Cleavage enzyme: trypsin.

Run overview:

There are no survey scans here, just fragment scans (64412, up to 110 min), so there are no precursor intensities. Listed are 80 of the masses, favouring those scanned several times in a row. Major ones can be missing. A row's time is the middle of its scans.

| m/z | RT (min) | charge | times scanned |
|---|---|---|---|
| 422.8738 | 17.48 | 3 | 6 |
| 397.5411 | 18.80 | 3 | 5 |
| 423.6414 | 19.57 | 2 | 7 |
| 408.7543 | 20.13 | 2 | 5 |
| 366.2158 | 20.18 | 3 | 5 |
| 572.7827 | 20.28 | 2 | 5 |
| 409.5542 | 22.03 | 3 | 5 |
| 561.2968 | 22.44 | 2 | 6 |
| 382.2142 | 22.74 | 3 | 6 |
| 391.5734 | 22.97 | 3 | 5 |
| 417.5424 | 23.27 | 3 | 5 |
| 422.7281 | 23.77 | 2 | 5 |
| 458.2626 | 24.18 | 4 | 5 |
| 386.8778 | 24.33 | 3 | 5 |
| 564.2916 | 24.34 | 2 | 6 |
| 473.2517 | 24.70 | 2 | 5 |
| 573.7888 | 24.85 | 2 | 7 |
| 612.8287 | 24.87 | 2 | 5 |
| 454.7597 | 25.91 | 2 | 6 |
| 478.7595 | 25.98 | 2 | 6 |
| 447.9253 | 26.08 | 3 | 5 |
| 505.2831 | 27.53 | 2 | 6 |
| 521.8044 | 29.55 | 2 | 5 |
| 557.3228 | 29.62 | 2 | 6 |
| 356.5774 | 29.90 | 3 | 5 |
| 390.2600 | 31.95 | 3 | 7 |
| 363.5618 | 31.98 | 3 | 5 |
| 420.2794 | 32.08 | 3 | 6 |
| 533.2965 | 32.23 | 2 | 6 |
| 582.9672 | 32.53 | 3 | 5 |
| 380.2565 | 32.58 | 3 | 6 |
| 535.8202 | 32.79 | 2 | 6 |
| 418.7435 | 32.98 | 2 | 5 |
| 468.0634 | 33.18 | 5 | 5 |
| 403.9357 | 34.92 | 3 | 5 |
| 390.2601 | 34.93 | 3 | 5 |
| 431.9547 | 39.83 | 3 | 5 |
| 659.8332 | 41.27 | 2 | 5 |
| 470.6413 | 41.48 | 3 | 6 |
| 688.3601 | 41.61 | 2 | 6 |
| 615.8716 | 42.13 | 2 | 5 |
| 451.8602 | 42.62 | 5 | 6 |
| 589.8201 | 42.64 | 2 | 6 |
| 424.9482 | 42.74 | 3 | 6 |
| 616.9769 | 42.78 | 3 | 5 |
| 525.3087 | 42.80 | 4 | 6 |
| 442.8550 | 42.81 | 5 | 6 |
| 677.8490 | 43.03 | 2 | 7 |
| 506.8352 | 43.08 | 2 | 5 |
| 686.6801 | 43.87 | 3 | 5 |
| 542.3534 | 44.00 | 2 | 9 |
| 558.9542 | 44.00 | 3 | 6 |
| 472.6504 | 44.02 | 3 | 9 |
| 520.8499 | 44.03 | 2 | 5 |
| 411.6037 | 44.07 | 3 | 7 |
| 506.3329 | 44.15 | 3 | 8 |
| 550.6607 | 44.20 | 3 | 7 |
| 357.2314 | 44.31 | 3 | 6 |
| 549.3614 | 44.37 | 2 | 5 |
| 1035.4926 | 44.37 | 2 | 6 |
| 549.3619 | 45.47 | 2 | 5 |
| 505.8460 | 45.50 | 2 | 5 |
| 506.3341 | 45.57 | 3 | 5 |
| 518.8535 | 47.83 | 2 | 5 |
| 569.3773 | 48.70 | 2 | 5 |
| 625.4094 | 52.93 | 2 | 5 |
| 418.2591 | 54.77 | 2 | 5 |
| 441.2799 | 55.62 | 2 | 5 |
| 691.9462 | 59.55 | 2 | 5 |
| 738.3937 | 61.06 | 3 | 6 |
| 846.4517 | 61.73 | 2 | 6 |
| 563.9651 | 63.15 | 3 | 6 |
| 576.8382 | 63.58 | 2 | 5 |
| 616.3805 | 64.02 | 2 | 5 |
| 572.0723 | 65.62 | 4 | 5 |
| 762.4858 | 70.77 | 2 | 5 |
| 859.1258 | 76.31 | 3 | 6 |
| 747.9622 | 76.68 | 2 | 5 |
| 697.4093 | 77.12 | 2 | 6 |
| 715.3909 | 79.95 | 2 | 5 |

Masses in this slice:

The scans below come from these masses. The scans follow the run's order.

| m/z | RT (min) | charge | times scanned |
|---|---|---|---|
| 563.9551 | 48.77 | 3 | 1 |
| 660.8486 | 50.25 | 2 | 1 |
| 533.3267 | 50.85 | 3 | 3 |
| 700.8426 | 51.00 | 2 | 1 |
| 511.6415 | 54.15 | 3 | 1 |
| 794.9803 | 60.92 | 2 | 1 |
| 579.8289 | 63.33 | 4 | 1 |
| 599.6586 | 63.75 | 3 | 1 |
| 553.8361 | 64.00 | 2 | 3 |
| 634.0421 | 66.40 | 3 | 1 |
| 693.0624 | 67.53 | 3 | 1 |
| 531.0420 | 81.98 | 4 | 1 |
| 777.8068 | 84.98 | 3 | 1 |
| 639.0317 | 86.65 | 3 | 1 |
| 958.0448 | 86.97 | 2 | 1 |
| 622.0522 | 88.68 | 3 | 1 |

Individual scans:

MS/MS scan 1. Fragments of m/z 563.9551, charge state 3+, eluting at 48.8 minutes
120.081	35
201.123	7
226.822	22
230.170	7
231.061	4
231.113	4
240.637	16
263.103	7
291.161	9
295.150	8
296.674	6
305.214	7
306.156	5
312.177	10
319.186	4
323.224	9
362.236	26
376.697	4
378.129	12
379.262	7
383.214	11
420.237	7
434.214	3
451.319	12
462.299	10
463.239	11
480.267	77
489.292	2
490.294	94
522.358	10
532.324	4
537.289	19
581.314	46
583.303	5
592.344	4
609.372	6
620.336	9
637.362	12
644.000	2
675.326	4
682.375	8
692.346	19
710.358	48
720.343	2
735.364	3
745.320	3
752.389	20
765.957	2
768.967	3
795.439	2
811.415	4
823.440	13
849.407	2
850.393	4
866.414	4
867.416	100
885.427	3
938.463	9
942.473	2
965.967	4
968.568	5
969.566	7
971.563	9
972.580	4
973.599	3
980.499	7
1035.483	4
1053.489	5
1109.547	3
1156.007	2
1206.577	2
Explained peaks: 120.081 [imm F], 231.061 [internal DD], 240.637 [y4++], 263.103 [internal FD], 291.161 [y5++], 295.150 [y2-NH3+], 305.214 [intact tag], 306.156 [internal PAH], 312.177 [y2+], 362.236 [b1+], 378.129 [internal FDD], 383.214 [y3+], 462.299 [a2+], 463.239 [y4-NH3+], 480.267 [y4+], 490.294 [b2+], 581.314 [y5+], 609.372 [a3+], 620.336 [b3-NH3+], 637.362 [b3+], 692.346 [y6-H2O+], 710.358 [y6+], 735.364 [b4-NH3+], 752.389 [b4+], 823.440 [y7+], 849.407 [b5-H2O+], 850.393 [b5-NH3+], 867.416 [b5+], 938.463 [y8+], 980.499 [b6+], 1035.483 [y9-H2O+], 1053.489 [y9+], 1109.547 [b7+]
Possible peptides:
  (tmtpro)-GQFDDLETPAHR 99%

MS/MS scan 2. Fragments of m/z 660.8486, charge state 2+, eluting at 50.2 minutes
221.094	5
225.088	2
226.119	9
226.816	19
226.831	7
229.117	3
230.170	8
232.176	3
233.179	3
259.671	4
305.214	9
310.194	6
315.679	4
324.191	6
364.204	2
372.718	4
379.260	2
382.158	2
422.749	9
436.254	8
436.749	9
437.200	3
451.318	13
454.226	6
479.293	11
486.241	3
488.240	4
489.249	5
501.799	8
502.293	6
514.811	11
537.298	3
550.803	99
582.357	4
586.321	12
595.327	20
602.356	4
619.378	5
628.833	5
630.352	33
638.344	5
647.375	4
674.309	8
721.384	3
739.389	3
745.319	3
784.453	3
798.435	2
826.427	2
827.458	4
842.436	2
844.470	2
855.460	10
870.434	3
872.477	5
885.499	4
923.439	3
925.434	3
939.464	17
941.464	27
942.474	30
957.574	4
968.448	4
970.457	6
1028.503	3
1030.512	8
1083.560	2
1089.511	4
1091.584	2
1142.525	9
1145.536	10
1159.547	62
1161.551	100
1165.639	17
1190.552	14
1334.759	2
Explained peaks: none made
Possible peptides: none found

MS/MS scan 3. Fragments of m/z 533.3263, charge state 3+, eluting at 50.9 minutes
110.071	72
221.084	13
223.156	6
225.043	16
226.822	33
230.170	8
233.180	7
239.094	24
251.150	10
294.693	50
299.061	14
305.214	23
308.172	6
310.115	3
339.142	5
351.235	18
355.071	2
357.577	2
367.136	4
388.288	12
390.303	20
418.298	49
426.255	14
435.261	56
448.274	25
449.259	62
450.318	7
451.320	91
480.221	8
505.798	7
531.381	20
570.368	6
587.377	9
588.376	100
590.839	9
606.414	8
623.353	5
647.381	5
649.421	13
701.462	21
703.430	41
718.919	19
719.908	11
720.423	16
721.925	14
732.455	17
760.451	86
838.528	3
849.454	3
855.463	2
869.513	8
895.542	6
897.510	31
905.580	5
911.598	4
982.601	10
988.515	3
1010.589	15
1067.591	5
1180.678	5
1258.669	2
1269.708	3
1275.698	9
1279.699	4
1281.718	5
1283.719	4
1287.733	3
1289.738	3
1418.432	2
Explained peaks: 110.071 [imm H], 223.156 [internal HL-CO], 251.150 [internal HL], 294.693 [y2++], 305.214 [intact tag], 308.172 [internal GHL], 310.115 [internal N(deam)GH], 351.235 [y3++], 367.136 [internal GN(deam)GH], 390.303 [a1+], 418.298 [b1+], 448.274 [y5++], 449.259 [b6++], 451.320 [y1+], 505.798 [b7++], 531.381 [b2+], 570.368 [y2-H2O+], 588.376 [y2+], 590.839 [y8++], 701.462 [y3+], 703.430 [b4+], 732.455 [a5+], 760.451 [b5+], 838.528 [y4+], 869.513 [a6+], 895.542 [y5+], 897.510 [b6+], 982.601 [a7+], 1010.589 [b7+], 1067.591 [y7+], 1180.678 [y8+]
Possible peptides:
  (tmtpro)-IIGN(deam)GHLHK(tmtpro) 98%

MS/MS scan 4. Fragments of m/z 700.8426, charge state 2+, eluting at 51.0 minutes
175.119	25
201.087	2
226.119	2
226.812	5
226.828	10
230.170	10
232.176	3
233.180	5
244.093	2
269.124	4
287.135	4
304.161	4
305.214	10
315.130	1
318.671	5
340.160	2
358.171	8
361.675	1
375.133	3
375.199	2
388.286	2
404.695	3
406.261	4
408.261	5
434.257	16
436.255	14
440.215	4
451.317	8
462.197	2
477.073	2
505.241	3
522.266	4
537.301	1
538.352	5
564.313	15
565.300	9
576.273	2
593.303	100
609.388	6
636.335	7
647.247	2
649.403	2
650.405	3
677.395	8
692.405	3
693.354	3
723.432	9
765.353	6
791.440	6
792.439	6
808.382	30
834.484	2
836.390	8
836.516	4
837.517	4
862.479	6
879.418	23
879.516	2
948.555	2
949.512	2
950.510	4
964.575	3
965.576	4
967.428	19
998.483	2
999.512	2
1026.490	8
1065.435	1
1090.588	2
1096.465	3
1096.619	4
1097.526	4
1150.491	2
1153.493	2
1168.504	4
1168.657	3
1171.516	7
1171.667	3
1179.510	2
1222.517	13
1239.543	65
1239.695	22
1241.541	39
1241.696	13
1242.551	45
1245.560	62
Explained peaks: 175.119 [y1+], 244.093 [internal AGD], 287.135 [y2-NH3+], 304.161 [y2+], 305.214 [intact tag], 315.130 [internal AGDA], 358.171 [y3-NH3+], 375.133 [internal MAGD], 375.199 [y3+], 406.261 [a1+], 434.257 [b1+], 505.241 [y4-NH3+], 522.266 [y4+], 537.301 [a2+], 565.300 [b2+], 576.273 [y5-NH3+], 593.303 [y5+], 636.335 [b3+], 693.354 [b4+], 765.353 [y7+], 808.382 [b5+], 836.390 [y8+], 879.418 [b6+], 967.428 [y9+], 1026.490 [b7+], 1097.526 [b8+]
Possible peptides:
  (tmtpro)-EMAGDAFAER 99%
Further peaks fit a co-eluting peptide: (tmtpro)-MQINASK(tmtpro) (2+), giving 451.317 [y1+], 538.352 [y2+], 564.313 [b2+], 609.388 [y3+], 677.395 [b3+], 723.432 [y4+], 791.440 [b4+], 836.516 [y5+], 862.479 [b5+], 949.512 [b6+], 964.575 [y6+]

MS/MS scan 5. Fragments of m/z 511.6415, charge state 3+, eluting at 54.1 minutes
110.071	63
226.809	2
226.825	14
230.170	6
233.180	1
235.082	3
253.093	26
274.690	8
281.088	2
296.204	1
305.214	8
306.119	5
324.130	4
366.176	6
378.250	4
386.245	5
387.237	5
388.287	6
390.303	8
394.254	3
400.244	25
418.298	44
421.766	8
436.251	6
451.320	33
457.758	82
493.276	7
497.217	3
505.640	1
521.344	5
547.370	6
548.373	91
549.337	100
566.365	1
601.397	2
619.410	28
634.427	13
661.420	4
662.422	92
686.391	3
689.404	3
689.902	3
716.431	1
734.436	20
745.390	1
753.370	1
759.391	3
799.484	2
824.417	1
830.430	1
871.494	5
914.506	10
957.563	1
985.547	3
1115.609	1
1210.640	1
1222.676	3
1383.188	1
Explained peaks: 110.071 [imm H], 253.093 [internal HD], 274.690 [y2++], 305.214 [intact tag], 324.130 [internal HDA], 366.176 [internal IHD], 390.303 [a1+], 400.244 [b4++], 418.298 [b1+], 436.251 [y5++], 451.320 [y1+], 457.758 [b5++], 493.276 [b6++], 497.217 [internal MIHD], 505.640 [precursor-H2O+++], 521.344 [a2+], 548.373 [y2+], 549.337 [b2+], 601.397 [y3-H2O+], 619.410 [y3+], 634.427 [a3+], 662.422 [b3+], 716.431 [y4-H2O+], 734.436 [y4+], 799.484 [b4+], 871.494 [y5+], 914.506 [b5+], 985.547 [b6+], 1115.609 [y7+]
Possible peptides:
  (tmtpro)-IMIHDAPK(tmtpro) 99%

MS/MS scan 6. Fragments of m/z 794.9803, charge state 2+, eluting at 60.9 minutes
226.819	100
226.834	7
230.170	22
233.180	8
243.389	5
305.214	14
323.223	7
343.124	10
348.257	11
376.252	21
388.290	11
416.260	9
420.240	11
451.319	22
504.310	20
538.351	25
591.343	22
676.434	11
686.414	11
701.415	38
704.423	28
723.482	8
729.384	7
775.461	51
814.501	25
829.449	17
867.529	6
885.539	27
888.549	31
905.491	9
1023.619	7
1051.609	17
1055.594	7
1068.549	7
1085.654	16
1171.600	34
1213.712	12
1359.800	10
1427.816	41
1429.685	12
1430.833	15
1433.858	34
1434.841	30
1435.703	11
Explained peaks: 305.214 [intact tag], 348.257 [a1+], 376.252 [b1+], 451.319 [y1+], 504.310 [b2+], 538.351 [y2+], 591.343 [b3+], 676.434 [a4+], 686.414 [b4-H2O+], 701.415 [y3+], 704.423 [b4+], 775.461 [b5+], 814.501 [y4+], 867.529 [y5-H2O+], 885.539 [y5+], 888.549 [b6+], 1023.619 [a7+], 1051.609 [b7+], 1085.654 [y7+], 1213.712 [y8+]
Possible peptides:
  (tmtpro)-AQSIAIYSK(tmtpro) 99%

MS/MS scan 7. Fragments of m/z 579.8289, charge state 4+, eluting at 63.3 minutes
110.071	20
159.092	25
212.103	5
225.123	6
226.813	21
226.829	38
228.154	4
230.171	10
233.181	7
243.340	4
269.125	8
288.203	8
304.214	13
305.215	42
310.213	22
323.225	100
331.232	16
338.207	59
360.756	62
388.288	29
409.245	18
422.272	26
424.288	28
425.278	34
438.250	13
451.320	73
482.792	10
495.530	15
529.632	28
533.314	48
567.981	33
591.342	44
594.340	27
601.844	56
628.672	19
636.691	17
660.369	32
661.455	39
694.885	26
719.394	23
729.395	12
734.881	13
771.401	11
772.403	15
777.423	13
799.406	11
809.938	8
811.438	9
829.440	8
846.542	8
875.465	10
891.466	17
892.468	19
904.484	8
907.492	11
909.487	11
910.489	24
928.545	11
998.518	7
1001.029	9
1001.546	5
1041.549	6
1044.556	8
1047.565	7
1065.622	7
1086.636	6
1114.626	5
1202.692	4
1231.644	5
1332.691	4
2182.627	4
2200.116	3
Explained peaks: 110.071 [imm H], 159.092 [imm W], 304.214 [y2++], 305.215 [intact tag], 360.756 [y3++], 409.245 [internal LIAQ(-nh3)], 425.278 [y4++], 451.320 [y1+], 482.792 [y5++], 533.314 [y6++], 601.844 [y7++], 694.885 [y8++], 729.395 [y9-H2O++], 829.440 [y11++], 928.545 [b6+], 1065.622 [y6+], 1114.626 [b7+], 1202.692 [y7+]
Possible peptides:
  (tmtpro)-QLIAQ(-nh3)SWHTDEIRK(tmtpro) 55%
  (tmtpro)-Q(-nh3)LIAQSWHTDEIRK(tmtpro) 15%

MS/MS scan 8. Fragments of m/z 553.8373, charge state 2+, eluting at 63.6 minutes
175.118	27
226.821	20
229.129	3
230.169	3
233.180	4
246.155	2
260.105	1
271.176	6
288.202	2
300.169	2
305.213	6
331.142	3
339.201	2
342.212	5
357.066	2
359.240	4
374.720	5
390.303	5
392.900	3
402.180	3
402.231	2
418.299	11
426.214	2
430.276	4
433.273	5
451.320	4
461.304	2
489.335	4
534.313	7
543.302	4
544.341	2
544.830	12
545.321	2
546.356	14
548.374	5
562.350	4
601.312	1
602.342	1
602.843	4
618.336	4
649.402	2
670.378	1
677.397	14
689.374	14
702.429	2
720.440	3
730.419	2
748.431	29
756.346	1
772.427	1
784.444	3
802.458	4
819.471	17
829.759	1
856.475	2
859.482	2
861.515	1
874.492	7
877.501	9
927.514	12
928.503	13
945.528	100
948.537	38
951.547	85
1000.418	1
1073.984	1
Explained peaks: 175.118 [y1+], 260.105 [internal AGM], 271.176 [y2-NH3+], 288.202 [y2+], 305.213 [intact tag], 331.142 [internal AGMA], 342.212 [y3-NH3+], 359.240 [y3+], 390.303 [a1+], 418.299 [b1+], 430.276 [y4+], 489.335 [b2+], 544.830 [precursor-H2O++], 545.321 [precursor-NH3++], 546.356 [b3+], 601.312 [y6-NH3+], 618.336 [y6+], 649.402 [a4+], 677.397 [b4+], 689.374 [y7+], 720.440 [a5+], 730.419 [b5-H2O+], 748.431 [b5+], 819.471 [b6+]
Possible peptides:
  (tmtpro)-IAGMAALR 99%

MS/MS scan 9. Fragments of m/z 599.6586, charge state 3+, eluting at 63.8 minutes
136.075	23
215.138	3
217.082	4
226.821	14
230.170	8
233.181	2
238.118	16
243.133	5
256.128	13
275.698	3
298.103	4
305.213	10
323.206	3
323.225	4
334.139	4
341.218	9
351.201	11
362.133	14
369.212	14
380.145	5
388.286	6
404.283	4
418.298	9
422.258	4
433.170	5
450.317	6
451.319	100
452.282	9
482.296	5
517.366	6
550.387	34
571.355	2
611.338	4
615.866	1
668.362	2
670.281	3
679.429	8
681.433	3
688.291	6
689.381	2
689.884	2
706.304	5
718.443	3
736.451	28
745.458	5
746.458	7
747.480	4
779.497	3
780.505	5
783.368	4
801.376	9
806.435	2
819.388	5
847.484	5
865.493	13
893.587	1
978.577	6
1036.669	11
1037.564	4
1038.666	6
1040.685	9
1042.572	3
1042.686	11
Explained peaks: 136.075 [imm Y], 215.138 [internal TI], 217.082 [b2+], 238.118 [internal PGT-H2O], 243.133 [internal IE], 256.128 [internal PGT], 275.698 [y2++], 305.213 [intact tag], 362.133 [b3-H2O+], 369.212 [internal PGTI], 380.145 [b3+], 433.170 [b4-H2O+], 451.319 [y1+], 482.296 [internal PGTII], 550.387 [y2+], 611.338 [internal PGTIIE], 679.429 [y3+], 688.291 [b7-H2O+], 706.304 [b7+], 718.443 [y4-H2O+], 736.451 [y4+], 801.376 [b8-H2O+], 819.388 [b8+], 847.484 [y5-H2O+], 865.493 [y5+], 978.577 [y6+]
Possible peptides:
  ESYAPGTIIEGEVK(tmtpro) 99%

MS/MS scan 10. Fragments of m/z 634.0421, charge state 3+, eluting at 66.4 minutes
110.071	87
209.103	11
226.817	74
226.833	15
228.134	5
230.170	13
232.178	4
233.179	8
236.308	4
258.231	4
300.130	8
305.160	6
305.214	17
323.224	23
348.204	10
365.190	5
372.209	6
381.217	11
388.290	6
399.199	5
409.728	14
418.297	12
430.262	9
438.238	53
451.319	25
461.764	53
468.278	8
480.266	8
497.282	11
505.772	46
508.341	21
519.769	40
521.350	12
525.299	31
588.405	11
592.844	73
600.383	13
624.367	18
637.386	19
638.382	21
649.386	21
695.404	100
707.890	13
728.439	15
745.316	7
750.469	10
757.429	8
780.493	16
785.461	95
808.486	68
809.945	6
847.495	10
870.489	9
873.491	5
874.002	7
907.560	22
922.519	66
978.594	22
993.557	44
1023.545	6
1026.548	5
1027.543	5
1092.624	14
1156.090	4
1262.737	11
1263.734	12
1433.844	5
Explained peaks: 110.071 [imm H], 209.103 [internal AH], 228.134 [internal GIG], 300.130 [internal GQN], 305.214 [intact tag], 365.190 [internal VAHG], 399.199 [internal GQNV], 461.764 [y8++], 468.278 [b1+], 497.282 [y9++], 525.299 [b2+], 600.383 [y5+], 638.382 [b3+], 695.404 [b4+], 707.890 [b11++], 728.439 [y6+], 757.429 [b12++], 780.493 [a5+], 785.461 [y7+], 808.486 [b5+], 907.560 [b6+], 922.519 [y8+], 978.594 [b7+], 993.557 [y9+], 1092.624 [y10+], 1262.737 [y12+], 1263.734 [y12+ 13C]
Possible peptides:
  (tmtpro)-YGIGLVAHGQNVVIR 80%
  (tmtpro)-YGLGLVAHGQNVVIR 15%

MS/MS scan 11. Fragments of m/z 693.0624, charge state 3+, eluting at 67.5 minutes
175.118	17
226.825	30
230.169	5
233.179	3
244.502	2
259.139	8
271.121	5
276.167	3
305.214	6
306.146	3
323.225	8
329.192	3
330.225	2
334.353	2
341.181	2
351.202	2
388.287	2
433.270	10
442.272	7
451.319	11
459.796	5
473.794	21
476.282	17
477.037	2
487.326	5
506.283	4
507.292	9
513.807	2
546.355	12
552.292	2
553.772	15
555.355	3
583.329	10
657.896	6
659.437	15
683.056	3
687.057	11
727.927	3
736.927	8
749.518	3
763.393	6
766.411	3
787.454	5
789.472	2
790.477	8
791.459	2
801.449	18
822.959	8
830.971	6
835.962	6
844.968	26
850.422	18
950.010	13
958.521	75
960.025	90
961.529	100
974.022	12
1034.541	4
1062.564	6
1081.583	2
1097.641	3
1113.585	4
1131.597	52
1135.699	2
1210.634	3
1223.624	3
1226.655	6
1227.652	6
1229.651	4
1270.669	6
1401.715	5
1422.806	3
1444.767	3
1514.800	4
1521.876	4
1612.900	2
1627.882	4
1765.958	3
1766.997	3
Explained peaks: 175.118 [y1+], 259.139 [y2-NH3+], 276.167 [y2+], 305.214 [intact tag], 433.270 [b1+], 473.794 [b5++], 476.282 [y4+], 513.807 [b6-NH3++], 546.355 [b2+], 657.896 [b9++], 659.437 [b3+], 687.057 [precursor-H2O+++], 727.927 [b11-H2O++], 736.927 [b11++], 763.393 [y7+], 766.411 [y14++], 790.477 [b4+], 801.449 [b12++], 822.959 [y15++], 835.962 [b13-H2O++], 844.968 [b13++], 850.422 [y8+], 1034.541 [y10+], 1097.641 [b7-NH3+], 1113.585 [y11-H2O+], 1131.597 [y11+], 1270.669 [y12-NH3+], 1401.715 [y13-NH3+], 1514.800 [y14-NH3+], 1627.882 [y15-NH3+]
Possible peptides:
  (tmtpro)-QLLMRPAISASESITR 99%

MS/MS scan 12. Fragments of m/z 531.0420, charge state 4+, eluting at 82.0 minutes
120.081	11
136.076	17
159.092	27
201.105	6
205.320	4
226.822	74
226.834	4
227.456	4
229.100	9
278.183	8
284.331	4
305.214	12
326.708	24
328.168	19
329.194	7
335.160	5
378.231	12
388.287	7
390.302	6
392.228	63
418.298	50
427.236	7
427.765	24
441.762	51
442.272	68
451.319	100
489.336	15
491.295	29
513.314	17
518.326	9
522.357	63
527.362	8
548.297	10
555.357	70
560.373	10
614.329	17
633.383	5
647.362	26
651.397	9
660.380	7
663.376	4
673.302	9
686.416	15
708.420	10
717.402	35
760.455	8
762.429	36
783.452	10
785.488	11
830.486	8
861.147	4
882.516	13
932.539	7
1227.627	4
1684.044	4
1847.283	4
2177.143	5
Explained peaks: 159.092 [imm W], 201.105 [internal PM-CO], 229.100 [internal PM], 278.183 [b2++], 305.214 [intact tag], 326.708 [b3++], 328.168 [internal PMV], 392.228 [b4++], 427.236 [internal PMVV], 441.762 [b5++], 442.272 [b1+], 451.319 [y1+], 491.295 [b6++], 522.357 [y2+], 527.362 [a2+], 555.357 [b2+], 614.329 [b8++], 633.383 [y3-H2O+], 651.397 [y3+], 673.302 [internal PMVVMD], 708.420 [y4+], 783.452 [b4+], 882.516 [b5+]
Possible peptides:
  (tmtpro)-HIPMVVMDWGEAK(tmtpro) 99%

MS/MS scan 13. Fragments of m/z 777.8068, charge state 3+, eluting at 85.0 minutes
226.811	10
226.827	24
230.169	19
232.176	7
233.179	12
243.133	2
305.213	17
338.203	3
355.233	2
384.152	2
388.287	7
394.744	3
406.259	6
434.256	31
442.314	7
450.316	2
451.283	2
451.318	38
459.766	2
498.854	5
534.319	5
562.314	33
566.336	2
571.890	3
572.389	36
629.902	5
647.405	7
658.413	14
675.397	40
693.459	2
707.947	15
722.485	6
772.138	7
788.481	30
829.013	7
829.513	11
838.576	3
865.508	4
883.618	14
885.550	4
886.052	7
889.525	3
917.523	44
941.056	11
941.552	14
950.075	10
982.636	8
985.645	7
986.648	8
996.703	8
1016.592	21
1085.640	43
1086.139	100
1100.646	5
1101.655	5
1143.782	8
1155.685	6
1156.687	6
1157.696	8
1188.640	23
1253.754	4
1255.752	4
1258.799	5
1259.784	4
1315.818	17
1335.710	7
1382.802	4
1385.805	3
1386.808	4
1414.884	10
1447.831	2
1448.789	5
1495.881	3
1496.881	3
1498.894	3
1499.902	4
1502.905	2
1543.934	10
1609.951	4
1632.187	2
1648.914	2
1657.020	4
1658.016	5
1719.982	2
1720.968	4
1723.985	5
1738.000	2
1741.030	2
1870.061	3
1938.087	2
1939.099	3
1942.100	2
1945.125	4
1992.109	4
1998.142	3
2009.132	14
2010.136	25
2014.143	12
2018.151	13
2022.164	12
Explained peaks: 243.133 [internal LE], 305.213 [intact tag], 355.233 [internal QLL], 406.259 [a1+], 434.256 [b1+], 442.314 [y2++], 451.318 [y1+], 498.854 [y3++], 534.319 [a2+], 562.314 [b2+], 572.389 [y4++], 629.902 [y5++], 647.405 [a3+], 658.413 [y6++], 675.397 [b3+], 693.459 [internal FLK(tmtpro)], 707.947 [y7++], 788.481 [b4+], 829.013 [y9++], 829.513 [y9++ 13C], 883.618 [y2+], 885.550 [y10++], 886.052 [y10++ 13C], 889.525 [a5+], 917.523 [b5+], 941.056 [b11++], 941.552 [b11++ 13C], 996.703 [y3+], 1016.592 [b6+], 1188.640 [b8+], 1258.799 [y5+], 1315.818 [y6+], 1335.710 [b9+], 1414.884 [y7+], 1448.789 [b10+], 1543.934 [y8+], 1657.020 [y9+], 1658.016 [y9+ 13C]
Possible peptides:
  (tmtpro)-EQLLEVGDFLK(tmtpro)K(tmtpro) 99%

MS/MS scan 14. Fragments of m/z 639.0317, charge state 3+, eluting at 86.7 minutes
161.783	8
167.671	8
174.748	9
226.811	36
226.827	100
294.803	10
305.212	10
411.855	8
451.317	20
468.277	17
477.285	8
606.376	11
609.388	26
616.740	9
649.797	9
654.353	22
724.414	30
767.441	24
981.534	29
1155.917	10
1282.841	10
Explained peaks: 305.212 [intact tag], 451.317 [y1+], 468.277 [b1+], 609.388 [y3+], 654.353 [b2+], 724.414 [y4+], 767.441 [b3+], 981.534 [b5+]
Possible peptides:
  (tmtpro)-YWLVDPLDGTK(tmtpro) 99%

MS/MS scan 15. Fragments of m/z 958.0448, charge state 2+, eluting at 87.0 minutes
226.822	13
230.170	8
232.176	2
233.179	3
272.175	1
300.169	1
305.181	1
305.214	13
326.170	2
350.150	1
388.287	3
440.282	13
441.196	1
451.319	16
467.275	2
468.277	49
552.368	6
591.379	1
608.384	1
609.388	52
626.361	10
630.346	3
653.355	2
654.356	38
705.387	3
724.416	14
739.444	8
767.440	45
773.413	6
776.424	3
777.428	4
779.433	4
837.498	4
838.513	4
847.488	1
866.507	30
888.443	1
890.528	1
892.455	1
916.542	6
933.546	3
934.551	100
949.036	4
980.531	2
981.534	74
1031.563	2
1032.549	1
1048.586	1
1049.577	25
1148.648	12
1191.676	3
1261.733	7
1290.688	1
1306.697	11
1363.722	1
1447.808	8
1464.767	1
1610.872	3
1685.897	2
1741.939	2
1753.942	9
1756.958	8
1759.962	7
The same neutral mass as scan 14, at another charge and at about the same time. Shared peaks include scan 14's b1+, b2+, b3+, b5+, y1+, y3+ and y4+.
Explained peaks: 272.175 [internal WL-CO], 300.169 [internal WL], 305.214 [intact tag], 326.170 [internal DPL], 440.282 [a1+], 441.196 [internal DPLD], 451.319 [y1+], 468.277 [b1+], 552.368 [y2+], 591.379 [y3-H2O+], 609.388 [y3+], 626.361 [a2+], 654.356 [b2+], 724.416 [y4+], 739.444 [a3+], 767.440 [b3+], 837.498 [y5+], 838.513 [a4+], 866.507 [b4+], 916.542 [y6-H2O+], 934.551 [y6+], 949.036 [precursor-H2O++], 981.534 [b5+], 1031.563 [y7-H2O+], 1032.549 [y7-NH3+], 1049.577 [y7+], 1148.648 [y8+], 1191.676 [b7+], 1261.733 [y9+], 1306.697 [b8+], 1363.722 [b9+], 1447.808 [y10+], 1464.767 [b10+]
Possible peptides:
  (tmtpro)-YWLVDPLDGTK(tmtpro) 99%

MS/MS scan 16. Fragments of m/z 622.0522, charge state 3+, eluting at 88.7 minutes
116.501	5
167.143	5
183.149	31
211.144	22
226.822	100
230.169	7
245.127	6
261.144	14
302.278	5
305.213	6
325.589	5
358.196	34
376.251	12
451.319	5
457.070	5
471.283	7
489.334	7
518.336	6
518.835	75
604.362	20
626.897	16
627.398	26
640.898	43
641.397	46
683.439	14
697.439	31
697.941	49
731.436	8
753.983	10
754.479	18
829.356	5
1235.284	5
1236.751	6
Explained peaks: 261.144 [y2+], 305.213 [intact tag], 358.196 [y3+], 376.251 [b1+], 471.283 [y4+], 489.334 [b2+], 518.835 [b4++], 604.362 [b3+], 640.898 [b6++], 641.397 [b6++ 13C], 697.439 [b7++], 697.941 [b7++ 13C], 731.436 [y6+], 753.983 [b8++], 754.479 [b8++ 13C]
Possible peptides:
  (tmtpro)-AIDK(tmtpro)PFLLPIE 99%

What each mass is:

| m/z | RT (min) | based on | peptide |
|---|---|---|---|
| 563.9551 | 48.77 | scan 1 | (tmtpro)-GQFDDLETPAHR |
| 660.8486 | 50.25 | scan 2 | no label |
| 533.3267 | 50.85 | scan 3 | (tmtpro)-IIGN(deam)GHLHK(tmtpro) |
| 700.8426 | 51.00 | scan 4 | (tmtpro)-EMAGDAFAER |
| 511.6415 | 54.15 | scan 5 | (tmtpro)-IMIHDAPK(tmtpro) |
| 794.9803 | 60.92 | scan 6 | (tmtpro)-AQSIAIYSK(tmtpro) |
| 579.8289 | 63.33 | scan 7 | (tmtpro)-QLIAQ(-nh3)SWHTDEIRK(tmtpro) (uncertain) |
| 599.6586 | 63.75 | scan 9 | ESYAPGTIIEGEVK(tmtpro) |
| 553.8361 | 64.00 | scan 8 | (tmtpro)-IAGMAALR |
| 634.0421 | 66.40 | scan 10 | (tmtpro)-YGIGLVAHGQNVVIR (I or L uncertain) |
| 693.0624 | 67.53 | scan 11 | (tmtpro)-QLLMRPAISASESITR |
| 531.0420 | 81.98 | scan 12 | (tmtpro)-HIPMVVMDWGEAK(tmtpro) |
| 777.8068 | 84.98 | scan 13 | (tmtpro)-EQLLEVGDFLK(tmtpro)K(tmtpro) |
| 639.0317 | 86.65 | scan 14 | (tmtpro)-YWLVDPLDGTK(tmtpro) |
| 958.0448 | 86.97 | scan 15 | (tmtpro)-YWLVDPLDGTK(tmtpro) |
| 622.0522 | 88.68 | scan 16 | (tmtpro)-AIDK(tmtpro)PFLLPIE |